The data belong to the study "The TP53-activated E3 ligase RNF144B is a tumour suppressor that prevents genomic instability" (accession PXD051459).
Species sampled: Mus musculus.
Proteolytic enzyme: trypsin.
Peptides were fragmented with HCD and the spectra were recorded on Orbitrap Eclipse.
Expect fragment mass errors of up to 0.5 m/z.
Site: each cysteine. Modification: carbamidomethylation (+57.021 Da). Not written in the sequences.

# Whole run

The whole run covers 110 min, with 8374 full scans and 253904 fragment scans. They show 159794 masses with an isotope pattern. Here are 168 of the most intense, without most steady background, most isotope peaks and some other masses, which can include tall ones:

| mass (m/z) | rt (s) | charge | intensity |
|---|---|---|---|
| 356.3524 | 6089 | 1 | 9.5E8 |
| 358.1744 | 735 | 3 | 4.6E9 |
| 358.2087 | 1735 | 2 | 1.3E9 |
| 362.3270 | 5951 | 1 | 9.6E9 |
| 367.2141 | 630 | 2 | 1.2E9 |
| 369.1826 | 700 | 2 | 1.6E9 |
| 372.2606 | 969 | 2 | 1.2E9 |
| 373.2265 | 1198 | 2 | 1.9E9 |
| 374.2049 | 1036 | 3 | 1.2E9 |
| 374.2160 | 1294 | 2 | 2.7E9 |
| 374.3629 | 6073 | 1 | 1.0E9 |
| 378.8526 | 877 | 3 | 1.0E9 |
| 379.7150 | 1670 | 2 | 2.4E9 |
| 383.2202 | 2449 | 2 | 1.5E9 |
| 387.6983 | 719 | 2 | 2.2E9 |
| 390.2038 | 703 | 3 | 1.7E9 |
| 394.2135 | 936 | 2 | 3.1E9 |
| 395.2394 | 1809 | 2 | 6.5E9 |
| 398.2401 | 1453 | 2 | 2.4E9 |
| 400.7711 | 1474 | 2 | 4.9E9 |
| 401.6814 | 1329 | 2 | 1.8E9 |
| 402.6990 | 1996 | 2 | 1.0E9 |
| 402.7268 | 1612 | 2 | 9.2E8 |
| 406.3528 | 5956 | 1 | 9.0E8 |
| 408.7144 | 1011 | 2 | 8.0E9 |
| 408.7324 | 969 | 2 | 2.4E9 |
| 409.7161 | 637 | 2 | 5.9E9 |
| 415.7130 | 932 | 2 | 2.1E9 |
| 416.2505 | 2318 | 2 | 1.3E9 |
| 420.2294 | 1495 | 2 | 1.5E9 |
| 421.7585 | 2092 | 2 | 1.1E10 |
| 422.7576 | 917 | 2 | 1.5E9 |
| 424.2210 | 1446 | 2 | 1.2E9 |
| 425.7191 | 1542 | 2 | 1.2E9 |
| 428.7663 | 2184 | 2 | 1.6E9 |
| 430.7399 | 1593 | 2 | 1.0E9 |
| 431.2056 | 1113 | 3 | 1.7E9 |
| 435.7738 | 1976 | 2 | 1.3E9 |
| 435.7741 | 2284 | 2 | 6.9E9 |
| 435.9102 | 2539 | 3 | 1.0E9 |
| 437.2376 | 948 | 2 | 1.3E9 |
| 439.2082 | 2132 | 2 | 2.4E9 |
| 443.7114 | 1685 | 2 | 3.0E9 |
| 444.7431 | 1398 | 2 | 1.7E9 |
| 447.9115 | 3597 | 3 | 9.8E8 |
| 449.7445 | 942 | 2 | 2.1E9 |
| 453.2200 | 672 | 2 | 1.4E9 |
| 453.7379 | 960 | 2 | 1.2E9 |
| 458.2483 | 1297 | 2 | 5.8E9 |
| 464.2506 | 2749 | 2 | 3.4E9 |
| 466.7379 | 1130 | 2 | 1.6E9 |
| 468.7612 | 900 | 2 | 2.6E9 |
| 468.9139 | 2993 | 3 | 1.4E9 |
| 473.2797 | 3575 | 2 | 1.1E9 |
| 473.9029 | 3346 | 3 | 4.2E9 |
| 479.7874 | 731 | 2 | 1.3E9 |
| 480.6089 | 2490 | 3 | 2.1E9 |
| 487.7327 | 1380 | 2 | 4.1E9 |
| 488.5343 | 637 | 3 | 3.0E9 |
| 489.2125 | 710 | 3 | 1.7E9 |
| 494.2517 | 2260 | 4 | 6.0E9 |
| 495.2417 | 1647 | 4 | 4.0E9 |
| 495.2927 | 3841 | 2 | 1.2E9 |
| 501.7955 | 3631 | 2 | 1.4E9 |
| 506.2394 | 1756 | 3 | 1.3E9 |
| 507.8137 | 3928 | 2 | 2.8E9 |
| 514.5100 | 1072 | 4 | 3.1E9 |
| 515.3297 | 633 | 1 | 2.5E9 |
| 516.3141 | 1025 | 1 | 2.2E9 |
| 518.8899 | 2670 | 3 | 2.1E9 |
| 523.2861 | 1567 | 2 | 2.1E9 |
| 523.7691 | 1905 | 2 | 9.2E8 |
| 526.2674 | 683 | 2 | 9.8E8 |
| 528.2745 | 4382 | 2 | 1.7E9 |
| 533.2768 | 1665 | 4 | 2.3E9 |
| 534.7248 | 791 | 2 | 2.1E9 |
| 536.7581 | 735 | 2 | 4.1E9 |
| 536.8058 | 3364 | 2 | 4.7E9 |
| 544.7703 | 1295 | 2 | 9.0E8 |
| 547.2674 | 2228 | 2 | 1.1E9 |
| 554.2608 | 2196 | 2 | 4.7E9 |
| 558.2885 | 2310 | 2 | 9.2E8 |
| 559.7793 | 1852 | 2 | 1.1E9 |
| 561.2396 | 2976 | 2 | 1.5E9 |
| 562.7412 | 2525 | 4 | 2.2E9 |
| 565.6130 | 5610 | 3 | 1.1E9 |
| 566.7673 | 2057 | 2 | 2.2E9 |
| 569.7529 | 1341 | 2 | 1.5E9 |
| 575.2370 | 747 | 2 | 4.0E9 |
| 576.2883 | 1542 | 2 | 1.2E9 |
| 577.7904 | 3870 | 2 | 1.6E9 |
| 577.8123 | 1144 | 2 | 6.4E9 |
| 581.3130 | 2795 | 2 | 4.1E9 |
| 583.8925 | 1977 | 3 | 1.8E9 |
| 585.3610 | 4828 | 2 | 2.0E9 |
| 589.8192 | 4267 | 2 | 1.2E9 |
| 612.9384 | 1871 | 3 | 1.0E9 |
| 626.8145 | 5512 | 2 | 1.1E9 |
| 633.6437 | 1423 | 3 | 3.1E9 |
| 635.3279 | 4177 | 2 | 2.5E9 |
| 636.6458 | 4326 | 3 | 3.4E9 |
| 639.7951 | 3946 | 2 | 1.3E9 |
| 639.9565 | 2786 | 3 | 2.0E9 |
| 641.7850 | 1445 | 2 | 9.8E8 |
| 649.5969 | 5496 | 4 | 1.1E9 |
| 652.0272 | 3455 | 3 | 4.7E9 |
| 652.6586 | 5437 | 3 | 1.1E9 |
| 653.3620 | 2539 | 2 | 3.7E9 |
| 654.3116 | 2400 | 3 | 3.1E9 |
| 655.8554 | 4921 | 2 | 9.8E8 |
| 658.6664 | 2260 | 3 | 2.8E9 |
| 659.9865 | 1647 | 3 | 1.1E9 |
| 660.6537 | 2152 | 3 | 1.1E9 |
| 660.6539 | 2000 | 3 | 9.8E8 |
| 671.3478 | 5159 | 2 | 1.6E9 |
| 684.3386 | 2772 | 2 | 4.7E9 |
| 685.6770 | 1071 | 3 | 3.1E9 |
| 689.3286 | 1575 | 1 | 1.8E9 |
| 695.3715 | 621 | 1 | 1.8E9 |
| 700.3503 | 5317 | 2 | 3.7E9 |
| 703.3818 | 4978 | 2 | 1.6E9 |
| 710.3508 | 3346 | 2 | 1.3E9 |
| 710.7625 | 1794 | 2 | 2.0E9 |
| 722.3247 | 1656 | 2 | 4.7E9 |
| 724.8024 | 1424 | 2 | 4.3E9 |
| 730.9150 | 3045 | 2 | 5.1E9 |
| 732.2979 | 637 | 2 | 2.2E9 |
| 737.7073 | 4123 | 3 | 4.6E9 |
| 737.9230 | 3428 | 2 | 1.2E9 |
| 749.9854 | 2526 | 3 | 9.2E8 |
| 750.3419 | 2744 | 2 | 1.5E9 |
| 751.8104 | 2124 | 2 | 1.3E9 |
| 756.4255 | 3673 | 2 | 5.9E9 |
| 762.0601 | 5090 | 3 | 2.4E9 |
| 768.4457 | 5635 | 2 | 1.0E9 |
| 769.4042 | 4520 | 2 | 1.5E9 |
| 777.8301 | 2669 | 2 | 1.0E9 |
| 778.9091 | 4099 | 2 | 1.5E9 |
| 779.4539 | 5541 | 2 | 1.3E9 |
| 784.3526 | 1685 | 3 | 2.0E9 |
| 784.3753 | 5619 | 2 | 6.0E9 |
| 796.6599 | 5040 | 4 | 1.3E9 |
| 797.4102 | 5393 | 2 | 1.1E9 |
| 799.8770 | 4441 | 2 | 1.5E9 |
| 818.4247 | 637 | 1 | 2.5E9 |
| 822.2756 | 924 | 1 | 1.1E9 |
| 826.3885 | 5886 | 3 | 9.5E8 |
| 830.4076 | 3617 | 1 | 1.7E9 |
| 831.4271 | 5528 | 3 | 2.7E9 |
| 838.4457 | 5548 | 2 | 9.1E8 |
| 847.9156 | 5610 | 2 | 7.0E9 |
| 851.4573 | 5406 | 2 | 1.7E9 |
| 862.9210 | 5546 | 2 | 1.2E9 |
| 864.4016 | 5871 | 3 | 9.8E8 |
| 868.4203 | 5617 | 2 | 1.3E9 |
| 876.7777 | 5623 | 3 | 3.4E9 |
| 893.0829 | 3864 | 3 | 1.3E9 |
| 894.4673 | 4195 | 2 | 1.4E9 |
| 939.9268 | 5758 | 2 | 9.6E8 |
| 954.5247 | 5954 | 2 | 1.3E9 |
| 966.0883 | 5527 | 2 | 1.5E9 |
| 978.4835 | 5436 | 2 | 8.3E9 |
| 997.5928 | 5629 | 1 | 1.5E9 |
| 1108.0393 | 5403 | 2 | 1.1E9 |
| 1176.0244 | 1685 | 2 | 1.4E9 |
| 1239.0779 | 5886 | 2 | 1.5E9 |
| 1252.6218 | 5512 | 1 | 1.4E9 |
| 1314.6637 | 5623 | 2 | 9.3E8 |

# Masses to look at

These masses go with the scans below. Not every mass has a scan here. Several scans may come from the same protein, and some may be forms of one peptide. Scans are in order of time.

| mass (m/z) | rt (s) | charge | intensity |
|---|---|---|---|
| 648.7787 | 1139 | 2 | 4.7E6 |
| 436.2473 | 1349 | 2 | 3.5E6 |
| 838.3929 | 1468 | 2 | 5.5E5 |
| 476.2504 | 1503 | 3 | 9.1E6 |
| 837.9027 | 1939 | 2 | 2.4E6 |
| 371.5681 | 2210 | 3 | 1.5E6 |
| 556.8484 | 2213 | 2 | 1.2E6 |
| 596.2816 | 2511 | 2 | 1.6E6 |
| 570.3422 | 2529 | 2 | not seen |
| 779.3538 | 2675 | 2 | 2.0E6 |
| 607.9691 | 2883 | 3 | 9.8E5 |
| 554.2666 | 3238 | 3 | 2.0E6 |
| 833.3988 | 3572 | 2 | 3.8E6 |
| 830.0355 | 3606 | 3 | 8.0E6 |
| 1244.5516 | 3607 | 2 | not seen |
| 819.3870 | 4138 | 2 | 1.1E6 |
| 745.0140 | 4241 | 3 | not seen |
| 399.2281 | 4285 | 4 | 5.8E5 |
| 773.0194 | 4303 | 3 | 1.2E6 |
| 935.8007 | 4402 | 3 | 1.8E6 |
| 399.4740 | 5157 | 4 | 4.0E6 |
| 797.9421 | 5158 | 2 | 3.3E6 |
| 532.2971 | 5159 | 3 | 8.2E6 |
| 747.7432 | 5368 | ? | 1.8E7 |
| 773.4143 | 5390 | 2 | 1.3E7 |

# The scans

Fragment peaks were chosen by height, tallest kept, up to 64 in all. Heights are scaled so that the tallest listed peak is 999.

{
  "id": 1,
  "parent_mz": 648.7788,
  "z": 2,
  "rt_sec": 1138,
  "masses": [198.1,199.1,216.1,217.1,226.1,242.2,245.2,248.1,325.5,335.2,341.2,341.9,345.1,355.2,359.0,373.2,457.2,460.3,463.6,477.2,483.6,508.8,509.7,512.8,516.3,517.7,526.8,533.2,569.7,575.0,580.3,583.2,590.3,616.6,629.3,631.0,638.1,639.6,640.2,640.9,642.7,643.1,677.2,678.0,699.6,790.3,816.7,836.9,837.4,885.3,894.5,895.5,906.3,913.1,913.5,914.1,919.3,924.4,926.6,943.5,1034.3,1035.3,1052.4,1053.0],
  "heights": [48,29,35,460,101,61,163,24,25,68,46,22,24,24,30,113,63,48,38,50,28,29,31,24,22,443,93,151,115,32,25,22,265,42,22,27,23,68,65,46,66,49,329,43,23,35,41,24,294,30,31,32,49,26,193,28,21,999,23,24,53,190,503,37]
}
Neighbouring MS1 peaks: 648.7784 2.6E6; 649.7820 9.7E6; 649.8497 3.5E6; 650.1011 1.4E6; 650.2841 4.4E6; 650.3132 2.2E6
Ion assignments: y2 +CR at 335.2 | y4 +PT at 533.2 | y5 +G at 590.3 | y6 +S at 677.2 | y7 +C at 837.4 | y8 +S at 924.4 | y9 +Q at 1052.4 | y9²⁺ at 526.8 | b2 +ML at 245.2 | b3 +Q at 373.2 | b4 +S at 460.3 | y4-NH3 at 516.3 | y9-NH3 at 1035.3 | y9-H2O²⁺ at 517.7 | b3-H2O at 355.2 | a2 at 217.1 | a3 at 345.1 | y6 13C at 678.0
Sequence: MLQSCSGPTCR (confidence 99%)
Source protein: N-acetylglucosamine-6-sulfatase (Gns, Q8BFR4)

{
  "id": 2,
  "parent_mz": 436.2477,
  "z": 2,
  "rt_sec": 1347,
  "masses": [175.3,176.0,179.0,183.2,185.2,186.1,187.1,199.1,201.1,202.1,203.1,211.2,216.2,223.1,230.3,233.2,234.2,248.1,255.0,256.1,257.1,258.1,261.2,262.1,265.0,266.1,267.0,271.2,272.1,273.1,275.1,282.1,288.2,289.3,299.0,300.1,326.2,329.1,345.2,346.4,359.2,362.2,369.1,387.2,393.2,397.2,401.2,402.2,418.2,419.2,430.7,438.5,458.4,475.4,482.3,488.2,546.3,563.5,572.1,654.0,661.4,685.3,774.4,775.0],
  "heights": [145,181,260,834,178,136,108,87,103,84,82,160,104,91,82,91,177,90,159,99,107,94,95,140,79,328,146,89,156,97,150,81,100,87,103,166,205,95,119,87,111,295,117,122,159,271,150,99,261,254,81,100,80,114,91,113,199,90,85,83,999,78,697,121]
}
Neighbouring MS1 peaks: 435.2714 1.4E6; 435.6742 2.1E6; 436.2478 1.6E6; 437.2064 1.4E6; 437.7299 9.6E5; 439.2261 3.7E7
Ion assignments: y2 +QK at 275.1 | y3 +S at 362.2 | y5 +AI at 546.3 | y6 +D at 661.4 | y7 +L at 774.4 | b2 +PL at 211.2 | b3 +D at 326.2 | b4 +A at 397.2 | y2-H2O at 257.1 | a2 at 183.2
Sequence: PLDAISQK (confidence 99%)
Source protein: Brefeldin A-inhibited guanine nucleotide-exchange protein 1 (Arfgef1, G3X9K3)

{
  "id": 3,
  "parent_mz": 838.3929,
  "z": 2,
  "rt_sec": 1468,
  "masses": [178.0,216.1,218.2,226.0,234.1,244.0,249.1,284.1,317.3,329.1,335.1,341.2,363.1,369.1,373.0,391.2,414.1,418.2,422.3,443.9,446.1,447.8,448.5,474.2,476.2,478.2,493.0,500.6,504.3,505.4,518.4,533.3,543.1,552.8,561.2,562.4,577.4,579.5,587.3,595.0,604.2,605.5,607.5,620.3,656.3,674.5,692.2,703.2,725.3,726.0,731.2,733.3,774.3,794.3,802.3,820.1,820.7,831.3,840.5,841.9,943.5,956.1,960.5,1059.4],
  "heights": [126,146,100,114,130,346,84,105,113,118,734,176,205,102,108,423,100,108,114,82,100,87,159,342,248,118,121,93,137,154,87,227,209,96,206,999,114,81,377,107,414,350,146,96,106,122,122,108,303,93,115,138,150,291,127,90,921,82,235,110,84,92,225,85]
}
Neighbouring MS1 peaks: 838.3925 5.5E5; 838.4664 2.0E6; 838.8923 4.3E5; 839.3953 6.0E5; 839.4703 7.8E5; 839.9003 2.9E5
Ion assignments: y2 +AK at 218.2 | y4 +SL at 418.2 | y5 +N(+0.98) at 533.3 | y6 +A at 604.2 | y7 +V at 703.2 | y9 +QE at 960.5 | b2 +NE at 244.0 | b3 +E at 373.0 | b4 +T at 474.2 | y6-NH3 at 587.3 | y9-NH3 at 943.5 | b2-H2O at 226.0 | a2 at 216.1 | a4 at 446.1
Sequence: NEETNQQEVAN(+0.98)SLAK (confidence 95%)
Source protein: DnaJ heat shock protein family (Hsp40) member C13 (Dnajc13, D4AFX7)

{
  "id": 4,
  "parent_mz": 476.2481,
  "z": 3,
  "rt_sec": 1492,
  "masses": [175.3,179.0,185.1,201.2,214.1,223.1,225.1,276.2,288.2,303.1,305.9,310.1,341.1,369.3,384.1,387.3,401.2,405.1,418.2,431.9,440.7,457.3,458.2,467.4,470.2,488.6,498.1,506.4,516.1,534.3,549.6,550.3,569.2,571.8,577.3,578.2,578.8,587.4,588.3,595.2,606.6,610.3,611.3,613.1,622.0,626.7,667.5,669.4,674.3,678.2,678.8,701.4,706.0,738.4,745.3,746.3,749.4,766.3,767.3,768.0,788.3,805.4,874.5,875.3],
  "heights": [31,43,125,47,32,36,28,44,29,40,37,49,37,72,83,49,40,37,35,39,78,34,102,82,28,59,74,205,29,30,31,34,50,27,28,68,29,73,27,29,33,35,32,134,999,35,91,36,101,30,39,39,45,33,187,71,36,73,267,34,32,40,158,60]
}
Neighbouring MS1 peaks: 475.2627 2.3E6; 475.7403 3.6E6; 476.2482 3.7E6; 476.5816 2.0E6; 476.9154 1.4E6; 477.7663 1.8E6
Ion assignments: y2 +LR at 288.2 | y3 +I at 401.2 | y5 +GE at 587.4 | y6 +S at 674.3 | y7 +A at 745.3 | y8 +E at 874.5 | y9²⁺ +H at 506.4 | y12²⁺ +SGS at 622.0 | b2 +AL at 185.1 | y3-NH3 at 384.1 | y12-H2O²⁺ or y12-NH3²⁺ at 613.1 | y5 13C at 588.3 | y7 13C at 746.3 | y8 13C at 875.3
Sequence: ALSGSHEASGEILR (confidence 99%)
Source protein: Elongator complex protein 1 (Elp1, Q7TT37)

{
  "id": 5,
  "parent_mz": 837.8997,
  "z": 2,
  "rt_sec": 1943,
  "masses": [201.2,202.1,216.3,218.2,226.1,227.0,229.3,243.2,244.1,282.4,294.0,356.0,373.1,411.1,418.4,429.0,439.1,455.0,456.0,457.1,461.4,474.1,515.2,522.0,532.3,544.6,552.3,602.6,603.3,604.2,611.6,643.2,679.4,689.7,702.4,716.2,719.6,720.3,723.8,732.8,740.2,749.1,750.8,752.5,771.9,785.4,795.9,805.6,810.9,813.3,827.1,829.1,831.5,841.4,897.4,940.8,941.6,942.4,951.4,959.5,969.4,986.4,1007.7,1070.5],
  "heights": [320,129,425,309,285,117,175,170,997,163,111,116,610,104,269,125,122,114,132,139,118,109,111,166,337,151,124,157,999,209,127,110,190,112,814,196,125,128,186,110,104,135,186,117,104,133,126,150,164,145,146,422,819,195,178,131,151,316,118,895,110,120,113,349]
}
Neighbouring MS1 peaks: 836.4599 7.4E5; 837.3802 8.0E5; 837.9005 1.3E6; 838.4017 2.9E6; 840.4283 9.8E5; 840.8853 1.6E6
Against scan 3, this peptide measures about 0.99 Da lighter. Shared peaks include scan 3's b2, b3, b4, y2 and y4.
Ion assignments: y2 +AK at 218.2 | y4 +SL at 418.4 | y5 +N at 532.3 | y6 +A at 603.3 | y7 +V at 702.4 | y8 +E at 831.5 | y9 +Q at 959.5 | b2 +NE at 244.1 | b3 +E at 373.1 | b4 +T at 474.1 | b6 +NQ at 716.2 | y5-NH3 at 515.2 | y10-NH3 at 1070.5 | b2-H2O at 226.1 | b4-NH3 at 457.1 | precursor-H2O²⁺ at 829.1 | y6 13C at 604.2
Sequence: NEETNQQEVANSLAK (confidence 99%)
Source protein: DnaJ heat shock protein family (Hsp40) member C13 (Dnajc13, D4AFX7)

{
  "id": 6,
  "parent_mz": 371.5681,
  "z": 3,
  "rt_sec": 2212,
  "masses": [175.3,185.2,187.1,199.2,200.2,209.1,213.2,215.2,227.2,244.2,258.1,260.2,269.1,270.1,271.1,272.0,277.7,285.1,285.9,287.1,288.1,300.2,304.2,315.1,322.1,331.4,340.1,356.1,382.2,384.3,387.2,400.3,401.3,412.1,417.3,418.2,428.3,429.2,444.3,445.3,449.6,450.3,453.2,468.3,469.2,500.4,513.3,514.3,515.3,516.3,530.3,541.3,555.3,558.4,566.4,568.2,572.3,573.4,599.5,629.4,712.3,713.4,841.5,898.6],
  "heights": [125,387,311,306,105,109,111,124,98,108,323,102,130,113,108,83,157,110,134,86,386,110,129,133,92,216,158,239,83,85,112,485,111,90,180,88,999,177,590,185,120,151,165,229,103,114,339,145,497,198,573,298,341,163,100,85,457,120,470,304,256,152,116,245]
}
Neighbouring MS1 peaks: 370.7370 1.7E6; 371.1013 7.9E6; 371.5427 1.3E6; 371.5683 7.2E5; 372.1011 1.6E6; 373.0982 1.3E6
Ion assignments: y2 +LR at 288.1 | y3 +V at 387.2 | y4 +G at 444.3 | y5 +Q at 572.3 | y8²⁺ +TLI at 450.3 | b4 at 428.3 | b5 +I at 541.3 | b4 13C at 429.2 | y4 13C at 445.3 | y5 13C at 573.4
Sequence: RGTLIQGVLR (confidence 99%)
Source protein: DIS3-like exonuclease 2 (Dis3l2, Q8CI75)

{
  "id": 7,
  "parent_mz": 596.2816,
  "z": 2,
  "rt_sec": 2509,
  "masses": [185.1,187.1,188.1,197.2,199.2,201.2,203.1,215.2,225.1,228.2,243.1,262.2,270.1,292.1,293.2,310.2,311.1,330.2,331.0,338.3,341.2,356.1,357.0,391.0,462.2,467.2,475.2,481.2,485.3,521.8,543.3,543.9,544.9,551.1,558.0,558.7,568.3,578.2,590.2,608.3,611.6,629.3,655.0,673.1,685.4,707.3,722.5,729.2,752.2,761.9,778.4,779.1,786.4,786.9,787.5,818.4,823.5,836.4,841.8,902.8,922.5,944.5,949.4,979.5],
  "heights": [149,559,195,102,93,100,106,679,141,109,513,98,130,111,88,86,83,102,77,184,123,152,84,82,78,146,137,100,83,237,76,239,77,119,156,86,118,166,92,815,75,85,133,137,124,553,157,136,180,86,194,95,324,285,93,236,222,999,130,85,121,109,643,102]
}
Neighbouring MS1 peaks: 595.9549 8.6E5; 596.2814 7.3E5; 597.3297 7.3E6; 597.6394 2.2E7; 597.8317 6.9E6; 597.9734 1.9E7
Ion assignments: y2 +DK at 262.2 | y4 +CE at 551.1 | y5 +G at 608.3 | y6 +V at 707.3 | y7 +E at 836.4 | y8 +I at 949.4 | y8²⁺ at 475.2 | b2 +EL at 243.1 | b3 +I at 356.1 | b4 +E at 485.3 | y7-H2O at 818.4 | b2-H2O at 225.1 | b3-H2O at 338.3 | b4-H2O at 467.2 | a2 at 215.2
Sequence: ELIEVGCEDK (confidence 99%)
Source protein: DNA mismatch repair protein Mlh1 (Mlh1, Q9JK91)

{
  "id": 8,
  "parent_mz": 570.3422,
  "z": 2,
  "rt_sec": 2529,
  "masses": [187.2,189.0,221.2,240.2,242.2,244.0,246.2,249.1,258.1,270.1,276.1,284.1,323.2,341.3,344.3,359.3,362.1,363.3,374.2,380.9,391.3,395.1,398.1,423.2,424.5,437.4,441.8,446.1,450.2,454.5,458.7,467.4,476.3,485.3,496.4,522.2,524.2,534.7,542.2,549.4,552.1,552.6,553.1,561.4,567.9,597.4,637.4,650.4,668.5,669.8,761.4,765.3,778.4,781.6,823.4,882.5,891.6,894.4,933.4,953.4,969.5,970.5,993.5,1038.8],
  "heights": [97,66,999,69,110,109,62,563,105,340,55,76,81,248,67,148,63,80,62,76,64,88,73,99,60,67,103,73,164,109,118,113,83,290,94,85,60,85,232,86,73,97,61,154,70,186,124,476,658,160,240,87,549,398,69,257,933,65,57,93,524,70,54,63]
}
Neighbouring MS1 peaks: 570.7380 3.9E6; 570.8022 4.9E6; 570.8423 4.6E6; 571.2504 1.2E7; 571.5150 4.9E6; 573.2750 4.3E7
Ion assignments: y2 +VK at 246.2 | y4 +HL at 496.4 | y5 +T at 597.4 | y6 +A at 668.5 | y7 +I at 781.6 | y8 +T at 882.5 | y8²⁺ at 441.8 | y9 +S at 969.5 | y9²⁺ at 485.3 | y10²⁺ +L at 542.2 | b3 +GLS at 258.1 | b9 at 894.4 | b10 +V at 993.5 | b3-H2O at 240.2 | b4-H2O or y3-H2O at 341.3 | y3 or b4 at 359.3 | precursor-H2O²⁺ at 561.4 | y9 13C at 970.5
Sequence: GLSTIATHLVK (confidence 99%)
Source protein: Eukaryotic translation elongation factor 1 epsilon-1 (Eef1e1, Q9D1M4)

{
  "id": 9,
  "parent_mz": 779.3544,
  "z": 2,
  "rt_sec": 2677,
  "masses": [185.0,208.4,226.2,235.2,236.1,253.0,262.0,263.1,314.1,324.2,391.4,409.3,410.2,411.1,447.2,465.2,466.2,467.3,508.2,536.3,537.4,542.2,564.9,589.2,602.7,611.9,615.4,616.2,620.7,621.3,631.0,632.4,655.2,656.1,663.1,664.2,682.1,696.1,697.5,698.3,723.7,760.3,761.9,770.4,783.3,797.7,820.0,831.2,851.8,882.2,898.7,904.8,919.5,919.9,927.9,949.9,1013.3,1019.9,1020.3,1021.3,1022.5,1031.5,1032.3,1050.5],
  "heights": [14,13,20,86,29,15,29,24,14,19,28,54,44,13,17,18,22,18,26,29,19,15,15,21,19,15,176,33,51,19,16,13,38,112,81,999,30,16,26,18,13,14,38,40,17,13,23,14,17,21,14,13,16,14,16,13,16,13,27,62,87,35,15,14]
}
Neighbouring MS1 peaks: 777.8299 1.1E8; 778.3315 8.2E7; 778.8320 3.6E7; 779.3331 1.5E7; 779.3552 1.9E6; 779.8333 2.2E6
Ion assignments: nothing assigned
Sequence: no reliable match

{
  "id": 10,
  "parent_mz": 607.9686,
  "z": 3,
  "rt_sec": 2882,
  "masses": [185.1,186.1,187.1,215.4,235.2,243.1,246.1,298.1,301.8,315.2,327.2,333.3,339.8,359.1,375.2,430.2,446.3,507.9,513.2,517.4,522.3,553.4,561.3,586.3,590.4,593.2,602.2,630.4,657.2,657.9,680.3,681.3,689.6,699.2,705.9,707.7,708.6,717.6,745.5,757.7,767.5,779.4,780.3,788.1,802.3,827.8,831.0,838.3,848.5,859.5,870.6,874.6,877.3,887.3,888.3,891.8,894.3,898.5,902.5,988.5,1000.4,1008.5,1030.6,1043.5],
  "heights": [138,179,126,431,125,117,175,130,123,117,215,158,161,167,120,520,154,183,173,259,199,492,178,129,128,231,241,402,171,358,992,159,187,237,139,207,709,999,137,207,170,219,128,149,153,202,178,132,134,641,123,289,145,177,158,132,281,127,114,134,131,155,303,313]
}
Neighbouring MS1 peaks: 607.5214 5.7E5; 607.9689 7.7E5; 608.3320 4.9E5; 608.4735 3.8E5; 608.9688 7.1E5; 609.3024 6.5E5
Ion assignments: y2 +AR at 246.1 | y3 +E at 375.2 | y4 +A at 446.3 | y5 +F at 593.2 | y6 +S at 680.3 | y7 +V at 779.4 | y8 +D at 894.3 | y9 +N at 1008.5 | y10²⁺ +P at 553.4 | b4 at 517.4 | b5 +I at 630.4 | b6 +S at 717.6 | b9 +PND at 1043.5 | b9²⁺ at 522.3 | y6 13C at 681.3 | y7 13C at 780.3
Sequence: RVTCISPNDVSFAEAR (confidence 99%)
Source protein: Tubulin-specific chaperone D (Tbcd, Q8BYA0)

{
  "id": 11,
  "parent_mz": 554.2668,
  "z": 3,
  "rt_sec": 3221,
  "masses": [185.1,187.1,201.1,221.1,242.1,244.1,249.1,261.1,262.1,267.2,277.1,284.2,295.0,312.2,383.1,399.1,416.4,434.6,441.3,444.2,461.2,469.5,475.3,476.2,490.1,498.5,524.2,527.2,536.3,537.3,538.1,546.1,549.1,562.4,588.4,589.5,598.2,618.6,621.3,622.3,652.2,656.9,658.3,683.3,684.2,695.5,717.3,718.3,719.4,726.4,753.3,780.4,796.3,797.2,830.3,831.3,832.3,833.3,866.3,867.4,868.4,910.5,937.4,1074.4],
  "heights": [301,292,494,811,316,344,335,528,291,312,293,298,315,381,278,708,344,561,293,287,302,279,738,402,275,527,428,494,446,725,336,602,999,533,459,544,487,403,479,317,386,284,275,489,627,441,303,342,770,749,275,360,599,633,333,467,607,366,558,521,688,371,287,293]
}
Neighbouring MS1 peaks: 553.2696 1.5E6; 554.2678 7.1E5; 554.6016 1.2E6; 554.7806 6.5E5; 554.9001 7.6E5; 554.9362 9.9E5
Ion assignments: y2 +HR at 312.2 | y3 +Y at 475.3 | y4 +L at 588.4 | y5 +E at 717.3 | y6 +N at 831.3 | y6²⁺ at 416.4 | y7²⁺ +F at 490.1 | y11²⁺ at 753.3 | b2 +RS at 244.1 | b4 +YE at 536.3 | b5 +F at 683.3 | b6 +F at 830.3 | b8²⁺ +NE at 537.3
Sequence: RSYEFFNELYHR (confidence 99%)
Source protein: DnaJ heat shock protein family (Hsp40) member C13 (Dnajc13, D4AFX7)

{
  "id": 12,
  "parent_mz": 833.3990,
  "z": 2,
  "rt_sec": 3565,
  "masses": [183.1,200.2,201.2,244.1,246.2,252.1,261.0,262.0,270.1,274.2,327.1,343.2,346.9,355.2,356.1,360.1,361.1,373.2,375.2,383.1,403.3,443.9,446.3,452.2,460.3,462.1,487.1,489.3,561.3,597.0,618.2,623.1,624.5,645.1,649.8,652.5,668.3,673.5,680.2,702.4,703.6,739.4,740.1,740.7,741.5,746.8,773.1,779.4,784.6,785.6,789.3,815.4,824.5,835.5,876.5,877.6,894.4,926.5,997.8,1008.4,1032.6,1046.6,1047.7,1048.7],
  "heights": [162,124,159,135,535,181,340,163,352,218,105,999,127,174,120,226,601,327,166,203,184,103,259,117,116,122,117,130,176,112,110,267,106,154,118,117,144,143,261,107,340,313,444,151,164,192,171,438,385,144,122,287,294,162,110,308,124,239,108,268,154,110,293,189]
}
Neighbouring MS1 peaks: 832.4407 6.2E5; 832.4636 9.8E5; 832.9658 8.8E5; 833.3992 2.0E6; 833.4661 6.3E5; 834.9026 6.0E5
Compared with scan 10, this peptide measures about 156.10 Da lighter. The peaks in common include that scan's y2, y3, y4, y6, y7, y8 and y9. Moved by the same mass: scan 10's b4 to 361.1 (b3 here), b6 to 561.3 (b5 here).
Ion assignments: y2 +AR at 246.2 | y3 +E at 375.2 | y4 +A at 446.3 | y6 +SF at 680.2 | y7 +V at 779.4 | y8 +D at 894.4 | y9 +N at 1008.4 | y11²⁺ +SP at 597.0 | b2 +VT at 201.2 | b3 +C at 361.1 | b5 +IS at 561.3 | b2-H2O at 183.1 | b3-H2O at 343.2 | precursor-H2O²⁺ at 824.5
Sequence: VTCISPNDVSFAEAR (confidence 99%)
Source protein: Tubulin-specific chaperone D (Tbcd, Q8BYA0)

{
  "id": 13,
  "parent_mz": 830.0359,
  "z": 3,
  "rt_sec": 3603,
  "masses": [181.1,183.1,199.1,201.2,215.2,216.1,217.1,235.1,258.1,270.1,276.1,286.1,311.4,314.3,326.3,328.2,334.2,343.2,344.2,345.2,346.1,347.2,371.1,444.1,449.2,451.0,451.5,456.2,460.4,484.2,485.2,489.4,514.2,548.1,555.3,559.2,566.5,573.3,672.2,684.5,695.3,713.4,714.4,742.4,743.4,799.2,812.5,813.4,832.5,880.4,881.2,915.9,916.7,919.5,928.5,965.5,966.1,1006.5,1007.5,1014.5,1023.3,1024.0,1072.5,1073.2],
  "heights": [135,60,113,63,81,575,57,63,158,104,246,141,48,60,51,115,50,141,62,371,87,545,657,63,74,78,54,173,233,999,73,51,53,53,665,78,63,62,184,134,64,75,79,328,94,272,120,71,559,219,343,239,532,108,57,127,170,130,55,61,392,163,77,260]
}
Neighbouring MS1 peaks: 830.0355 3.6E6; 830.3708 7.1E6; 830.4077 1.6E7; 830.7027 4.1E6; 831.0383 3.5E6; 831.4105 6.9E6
Ion assignments: y4 at 566.5 | y5 +E at 695.3 | y6 +H at 832.5 | y7 +S at 919.5 | y7²⁺ at 460.4 | y8 +S at 1006.5 | y13²⁺ at 799.2 | y14²⁺ +Y at 880.4 | y15²⁺ +A at 915.9 | y16²⁺ +V at 965.5 | y17²⁺ +D at 1023.3 | y18²⁺ +V at 1072.5 | b2 +SQ at 216.1 | b3 +E at 345.2 | b4 +V at 444.1 | b5 +D at 559.2 | y2-H2O at 270.1 | b2-NH3 at 199.1 | b3-NH3 at 328.2 | y8 13C at 1007.5
Sequence: SQEVDVAYICTESSSHEDYIR (confidence 99%)
Source protein: Biliverdin reductase A (Blvra, Q9CY64)

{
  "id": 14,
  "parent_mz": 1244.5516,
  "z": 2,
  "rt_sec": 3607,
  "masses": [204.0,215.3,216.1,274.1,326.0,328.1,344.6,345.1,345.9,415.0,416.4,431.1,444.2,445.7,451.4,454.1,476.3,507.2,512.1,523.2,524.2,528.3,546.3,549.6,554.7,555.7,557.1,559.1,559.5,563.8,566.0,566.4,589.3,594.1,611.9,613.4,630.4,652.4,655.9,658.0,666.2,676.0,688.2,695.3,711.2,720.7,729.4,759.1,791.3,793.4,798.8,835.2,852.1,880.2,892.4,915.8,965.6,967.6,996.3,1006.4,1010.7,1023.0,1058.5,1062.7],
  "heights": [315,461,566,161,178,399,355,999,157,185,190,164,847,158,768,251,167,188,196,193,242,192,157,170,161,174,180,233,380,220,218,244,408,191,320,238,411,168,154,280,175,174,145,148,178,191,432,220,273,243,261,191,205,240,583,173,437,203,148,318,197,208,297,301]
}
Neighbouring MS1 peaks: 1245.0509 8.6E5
Same neutral mass as scan 13, in a different charge state and at about the same time. The peaks in common include that scan's b4, b5, y4, y5, y8, y13²⁺, y16²⁺ and y17²⁺.
Ion assignments: y3 +YIR at 451.4 | y4 +D at 566.4 | y5 +E at 695.3 | y8 +SSH at 1006.4 | y10²⁺ +ES at 611.9 | y13²⁺ +ICT at 798.8 | y16²⁺ +VAY at 965.6 | y17²⁺ +D at 1023.0 | b2 +SQ at 216.1 | b3 +E at 345.1 | b4 +V at 444.2 | b5 +D at 559.1 | b7 +VA at 729.4 | b8 +Y at 892.4 | b3-NH3 at 328.1 | b7-H2O at 711.2
Sequence: SQEVDVAYICTESSSHEDYIR (confidence 99%)
Source protein: Biliverdin reductase A (Blvra, Q9CY64)

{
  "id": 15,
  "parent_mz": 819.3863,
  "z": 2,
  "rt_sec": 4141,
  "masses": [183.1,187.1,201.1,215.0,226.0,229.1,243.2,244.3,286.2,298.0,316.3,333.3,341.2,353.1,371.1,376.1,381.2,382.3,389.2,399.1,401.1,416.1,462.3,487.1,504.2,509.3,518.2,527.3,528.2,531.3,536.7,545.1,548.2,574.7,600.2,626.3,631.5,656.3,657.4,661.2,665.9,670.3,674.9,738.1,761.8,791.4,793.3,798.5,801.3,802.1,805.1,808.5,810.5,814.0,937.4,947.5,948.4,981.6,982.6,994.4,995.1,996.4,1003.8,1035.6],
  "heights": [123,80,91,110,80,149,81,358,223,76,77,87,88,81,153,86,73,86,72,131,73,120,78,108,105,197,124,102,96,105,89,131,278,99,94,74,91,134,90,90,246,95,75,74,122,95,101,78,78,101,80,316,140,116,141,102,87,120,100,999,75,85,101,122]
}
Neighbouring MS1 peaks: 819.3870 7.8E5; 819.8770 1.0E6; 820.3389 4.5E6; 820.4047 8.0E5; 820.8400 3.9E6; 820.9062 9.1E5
Ion assignments: y3 +NDK at 376.1 | y5 +GD at 548.2 | y6 +L at 661.2 | y7 +F at 808.5 | y8 +E at 937.4 | y9 +G at 994.4 | b2 +LD at 229.1 | b5 +STQ at 545.1 | b3-H2O at 298.0 | b4-H2O at 399.1 | b5-H2O at 527.3 | b6-H2O at 626.3 | a2 at 201.1 | a4 at 389.2 | precursor-H2O²⁺ at 810.5
Sequence: LDSTQVGEFLGDNDK (confidence 99%)
Source protein: Brefeldin A-inhibited guanine nucleotide-exchange protein 1 (Arfgef1, G3X9K3)

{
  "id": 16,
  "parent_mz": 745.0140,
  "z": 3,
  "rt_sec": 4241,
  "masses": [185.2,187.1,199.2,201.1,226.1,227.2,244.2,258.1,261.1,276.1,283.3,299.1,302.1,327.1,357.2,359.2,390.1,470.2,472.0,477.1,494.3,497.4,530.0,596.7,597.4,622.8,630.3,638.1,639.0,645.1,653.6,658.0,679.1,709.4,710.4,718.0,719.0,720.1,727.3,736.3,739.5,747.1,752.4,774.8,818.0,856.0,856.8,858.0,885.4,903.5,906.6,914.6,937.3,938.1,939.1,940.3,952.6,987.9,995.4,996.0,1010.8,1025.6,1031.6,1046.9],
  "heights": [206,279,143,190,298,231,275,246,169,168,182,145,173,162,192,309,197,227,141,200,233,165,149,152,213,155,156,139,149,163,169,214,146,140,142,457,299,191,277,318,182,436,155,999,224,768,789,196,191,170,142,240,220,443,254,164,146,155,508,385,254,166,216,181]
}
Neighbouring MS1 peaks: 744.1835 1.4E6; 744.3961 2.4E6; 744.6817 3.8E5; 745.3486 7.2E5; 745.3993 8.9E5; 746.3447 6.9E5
Ion assignments: y2 +EK at 276.1 | y6 at 747.1 | y7 +R at 903.5 | y9²⁺ +CE at 596.7 | y10²⁺ +L at 653.6 | y11²⁺ +E at 718.0 | y12²⁺ +L at 774.8 | y13²⁺ +Y at 856.0 | y15²⁺ +DY at 995.4 | b3 +GGE at 244.2 | b4 +D at 359.2 | b3-H2O at 226.1
Sequence: GGEDYYLELCERPVQFEK picked at isotope +1 (confidence 99%)
Source protein: Regulator of MON1-CCZ1 complex (Rmc1, Q8VC42)

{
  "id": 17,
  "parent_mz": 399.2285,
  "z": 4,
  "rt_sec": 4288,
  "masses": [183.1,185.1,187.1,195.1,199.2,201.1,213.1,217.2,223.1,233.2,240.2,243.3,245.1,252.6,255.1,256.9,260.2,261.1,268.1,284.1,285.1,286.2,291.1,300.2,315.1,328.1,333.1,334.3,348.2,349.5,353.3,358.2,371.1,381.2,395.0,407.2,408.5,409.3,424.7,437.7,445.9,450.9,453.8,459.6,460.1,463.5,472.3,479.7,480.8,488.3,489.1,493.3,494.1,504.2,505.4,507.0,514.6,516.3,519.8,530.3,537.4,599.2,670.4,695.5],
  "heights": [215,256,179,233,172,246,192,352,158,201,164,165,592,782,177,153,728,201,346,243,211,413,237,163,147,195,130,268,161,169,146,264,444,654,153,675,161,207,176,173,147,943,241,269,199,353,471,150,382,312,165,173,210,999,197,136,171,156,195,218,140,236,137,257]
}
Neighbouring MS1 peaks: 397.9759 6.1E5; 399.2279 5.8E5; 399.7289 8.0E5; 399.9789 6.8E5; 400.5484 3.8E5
Ion assignments: y2 +LK at 260.2 | y3 +F at 407.2 | y4 +P at 504.2 | y4²⁺ at 252.6 | y9²⁺ at 530.3 | b5²⁺ or b3-NH3 at 268.1 | precursor-H2O⁴⁺ at 395.0 | y4 13C at 505.4
Sequence: NGLLHGHFTLPFLK (confidence 99%)
Source protein: Elongator complex protein 1 (Elp1, Q7TT37)

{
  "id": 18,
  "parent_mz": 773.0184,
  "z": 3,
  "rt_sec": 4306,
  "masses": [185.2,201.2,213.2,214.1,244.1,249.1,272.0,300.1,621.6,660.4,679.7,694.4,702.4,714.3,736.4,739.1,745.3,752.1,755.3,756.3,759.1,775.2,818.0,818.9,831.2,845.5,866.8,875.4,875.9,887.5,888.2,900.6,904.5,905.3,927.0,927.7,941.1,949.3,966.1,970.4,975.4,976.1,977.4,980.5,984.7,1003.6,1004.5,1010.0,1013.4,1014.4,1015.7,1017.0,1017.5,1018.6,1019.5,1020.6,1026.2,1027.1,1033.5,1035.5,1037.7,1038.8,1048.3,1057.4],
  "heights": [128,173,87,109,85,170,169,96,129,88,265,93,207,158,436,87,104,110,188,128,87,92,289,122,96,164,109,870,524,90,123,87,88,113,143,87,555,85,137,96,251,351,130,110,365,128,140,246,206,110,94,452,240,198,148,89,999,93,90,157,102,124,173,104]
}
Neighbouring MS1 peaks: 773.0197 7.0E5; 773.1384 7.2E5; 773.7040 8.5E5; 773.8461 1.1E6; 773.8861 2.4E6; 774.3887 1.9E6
Ion assignments: y2 +VM at 249.1 | b8 at 714.3 | b9 +M at 845.5 | b11 +MG at 1033.5 | b14²⁺ +STH at 679.7 | b15²⁺ +I at 736.4 | b16²⁺ +Y at 818.0 | b17²⁺ +D at 875.4 | b18²⁺ +M at 941.1 | b19²⁺ +S at 984.7 | b20-H2O²⁺ at 1026.2
Sequence: RTATVGGAMMGSTHIYDMSTVM (confidence 99%)
Source protein: Splicing factor 3B subunit 2 (Sf3b2, Q3UJB0)

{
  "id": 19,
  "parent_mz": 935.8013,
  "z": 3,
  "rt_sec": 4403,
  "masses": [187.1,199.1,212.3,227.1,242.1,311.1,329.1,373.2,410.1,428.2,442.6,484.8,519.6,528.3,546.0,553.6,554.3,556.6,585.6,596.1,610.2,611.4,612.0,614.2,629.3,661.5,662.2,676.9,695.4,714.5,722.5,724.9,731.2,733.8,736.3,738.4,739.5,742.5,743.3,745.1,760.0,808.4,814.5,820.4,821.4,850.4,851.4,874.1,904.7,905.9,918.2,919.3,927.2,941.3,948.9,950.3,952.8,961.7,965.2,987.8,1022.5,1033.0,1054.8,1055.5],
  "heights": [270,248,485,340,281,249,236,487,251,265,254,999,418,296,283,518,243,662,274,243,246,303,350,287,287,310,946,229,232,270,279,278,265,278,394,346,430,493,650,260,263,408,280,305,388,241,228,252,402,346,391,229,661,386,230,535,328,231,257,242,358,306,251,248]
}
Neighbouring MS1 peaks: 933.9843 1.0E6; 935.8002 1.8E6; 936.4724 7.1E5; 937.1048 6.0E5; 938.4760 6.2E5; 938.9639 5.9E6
Ion assignments: y3 +PEK at 373.2 | y6 +HVE at 738.4 | y18²⁺ at 1033.0 | y20³⁺ +VN at 760.0 | b3 +SPG at 242.1 | b4 +S at 329.1 | b5 +V at 428.2 | b11 at 1055.5 | b14-H2O²⁺ at 676.9 | a8 at 714.5 | b8 or b15²⁺ at 742.5
Sequence: SPGSVTVNPESSVEIPNPYLHVEPEK (confidence 90%)
Source protein: Apoptosis-stimulating of p53 protein 2 (Tp53bp2, Q8CG79)

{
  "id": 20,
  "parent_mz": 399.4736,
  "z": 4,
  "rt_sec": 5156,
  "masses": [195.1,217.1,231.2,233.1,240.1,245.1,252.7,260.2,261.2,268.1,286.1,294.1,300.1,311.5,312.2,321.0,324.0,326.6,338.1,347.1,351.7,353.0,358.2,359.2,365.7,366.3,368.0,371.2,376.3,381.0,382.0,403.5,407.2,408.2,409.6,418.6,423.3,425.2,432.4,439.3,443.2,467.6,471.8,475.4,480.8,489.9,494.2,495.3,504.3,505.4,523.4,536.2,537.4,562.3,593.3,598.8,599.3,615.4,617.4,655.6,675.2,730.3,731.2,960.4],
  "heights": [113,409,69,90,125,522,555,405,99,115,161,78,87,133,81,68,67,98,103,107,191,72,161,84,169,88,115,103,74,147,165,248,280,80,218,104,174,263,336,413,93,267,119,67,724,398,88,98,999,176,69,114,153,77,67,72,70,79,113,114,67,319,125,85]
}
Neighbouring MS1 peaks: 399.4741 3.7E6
Against scan 17, the neutral mass is about 0.98 Da heavier. Recurring here: scan 17's y2, y3, y4 and y4²⁺.
Ion assignments: y2 +LK at 260.2 | y3 +F at 407.2 | y4 +P at 504.3 | y4²⁺ at 252.7 | y5 +L at 617.4 | y10²⁺ at 598.8 | y11²⁺ +L at 655.6 | y13³⁺ +GL at 494.2 | b3 +N(+0.98)GL at 286.1 | b5 +LH at 536.2 | b6 +G at 593.3 | b7 +H at 730.3 | b7²⁺ at 365.7 | b8²⁺ +F at 439.3 | b9²⁺ +T at 489.9 | b3-H2O at 268.1 | b9-H2O at 960.4 | b9-H2O²⁺ at 480.8 | b10-H2O²⁺ at 537.4 | y3 13C at 408.2 | y4 13C at 505.4 | b7 13C at 731.2
Sequence: N(+0.98)GLLHGHFTLPFLK (confidence 95%)
Source protein: Elongator complex protein 1 (Elp1, Q7TT37)

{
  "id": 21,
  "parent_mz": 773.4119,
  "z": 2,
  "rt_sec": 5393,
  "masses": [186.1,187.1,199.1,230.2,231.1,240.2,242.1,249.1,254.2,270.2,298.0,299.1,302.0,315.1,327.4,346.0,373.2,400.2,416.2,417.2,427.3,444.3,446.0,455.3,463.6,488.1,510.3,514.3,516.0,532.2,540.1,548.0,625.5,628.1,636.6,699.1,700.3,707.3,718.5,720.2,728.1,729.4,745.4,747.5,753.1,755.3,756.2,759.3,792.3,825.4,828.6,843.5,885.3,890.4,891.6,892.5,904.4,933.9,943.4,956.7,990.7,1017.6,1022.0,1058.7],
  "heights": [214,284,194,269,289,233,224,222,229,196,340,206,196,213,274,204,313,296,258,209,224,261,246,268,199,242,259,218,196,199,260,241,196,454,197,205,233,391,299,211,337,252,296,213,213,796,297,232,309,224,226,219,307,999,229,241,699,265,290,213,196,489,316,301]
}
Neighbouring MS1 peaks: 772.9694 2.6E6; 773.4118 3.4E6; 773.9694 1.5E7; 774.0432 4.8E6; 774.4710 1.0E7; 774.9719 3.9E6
Ion assignments: y6 at 718.5 | y8 +SV at 904.4 | y9 +L at 1017.6 | b2 +WQ at 315.1 | b3 +T at 416.2 | b6 +LLS at 729.4 | b7 +V at 828.6 | b8 +D at 943.4 | b9 +D at 1058.7 | b2-NH3 at 298.0 | b5-NH3 at 625.5
Sequence: WQTLLSVDDLVEK (confidence 99%)
Source protein: N-acetylglucosamine-6-sulfatase (Gns, Q8BFR4)

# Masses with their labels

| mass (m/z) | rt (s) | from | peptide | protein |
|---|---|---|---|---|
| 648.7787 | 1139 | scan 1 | MLQSCSGPTCR | Gns |
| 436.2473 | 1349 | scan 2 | PLDAISQK | Arfgef1 |
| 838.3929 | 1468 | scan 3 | NEETNQQEVAN(+0.98)SLAK | Dnajc13 |
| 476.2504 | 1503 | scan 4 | ALSGSHEASGEILR | Elp1 |
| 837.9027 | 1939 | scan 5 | NEETNQQEVANSLAK | Dnajc13 |
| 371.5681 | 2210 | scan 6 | RGTLIQGVLR | Dis3l2 |
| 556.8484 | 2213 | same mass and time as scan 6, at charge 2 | RGTLIQGVLR | Dis3l2 |
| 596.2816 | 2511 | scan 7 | ELIEVGCEDK | Mlh1 |
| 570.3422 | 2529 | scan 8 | GLSTIATHLVK | Eef1e1 |
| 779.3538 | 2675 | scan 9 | unknown | - |
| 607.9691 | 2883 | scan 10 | RVTCISPNDVSFAEAR | Tbcd |
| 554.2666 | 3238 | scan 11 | RSYEFFNELYHR | Dnajc13 |
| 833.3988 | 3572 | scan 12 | VTCISPNDVSFAEAR | Tbcd |
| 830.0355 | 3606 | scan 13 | SQEVDVAYICTESSSHEDYIR | Blvra |
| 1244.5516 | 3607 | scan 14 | SQEVDVAYICTESSSHEDYIR | Blvra |
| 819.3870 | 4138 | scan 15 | LDSTQVGEFLGDNDK | Arfgef1 |
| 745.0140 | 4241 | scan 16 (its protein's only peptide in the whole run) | GGEDYYLELCERPVQFEK picked at isotope +1 | Rmc1 (rests on one peptide) |
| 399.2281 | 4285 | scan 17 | NGLLHGHFTLPFLK | Elp1 |
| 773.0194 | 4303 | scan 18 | RTATVGGAMMGSTHIYDMSTVM | Sf3b2 |
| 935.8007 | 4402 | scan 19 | SPGSVTVNPESSVEIPNPYLHVEPEK | Tp53bp2 |
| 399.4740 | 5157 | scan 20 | N(+0.98)GLLHGHFTLPFLK | Elp1 |
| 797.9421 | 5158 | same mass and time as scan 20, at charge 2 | N(+0.98)GLLHGHFTLPFLK | Elp1 |
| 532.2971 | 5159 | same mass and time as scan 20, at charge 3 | N(+0.98)GLLHGHFTLPFLK | Elp1 |
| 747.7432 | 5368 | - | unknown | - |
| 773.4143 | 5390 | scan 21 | WQTLLSVDDLVEK | Gns |

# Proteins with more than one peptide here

- Scans 1 and 21: 2 peptides of N-acetylglucosamine-6-sulfatase (Gns, Q8BFR4). These scans cover residues 285-297 and 501-511 of its 544 residues.
- Scans 2 and 15: 2 peptides of Brefeldin A-inhibited guanine nucleotide-exchange protein 1 (Arfgef1, G3X9K3). These scans cover residues 740-754 and 1558-1565 of its 1846 residues.
- Scans 3, 5 and 11: 2 peptides of DnaJ heat shock protein family (Hsp40) member C13 (Dnajc13, D4AFX7). These scans cover residues 854-865 and 1571-1585 of its 2248 residues.
- Scans 4, 17 and 20: 2 peptides of Elongator complex protein 1 (Elp1, Q7TT37). These scans cover residues 271-284 and 677-690 of its 1333 residues.
- Scans 10 and 12: 2 peptides of Tubulin-specific chaperone D (Tbcd, Q8BYA0). These scans cover residues 802-817 of its 1196 residues.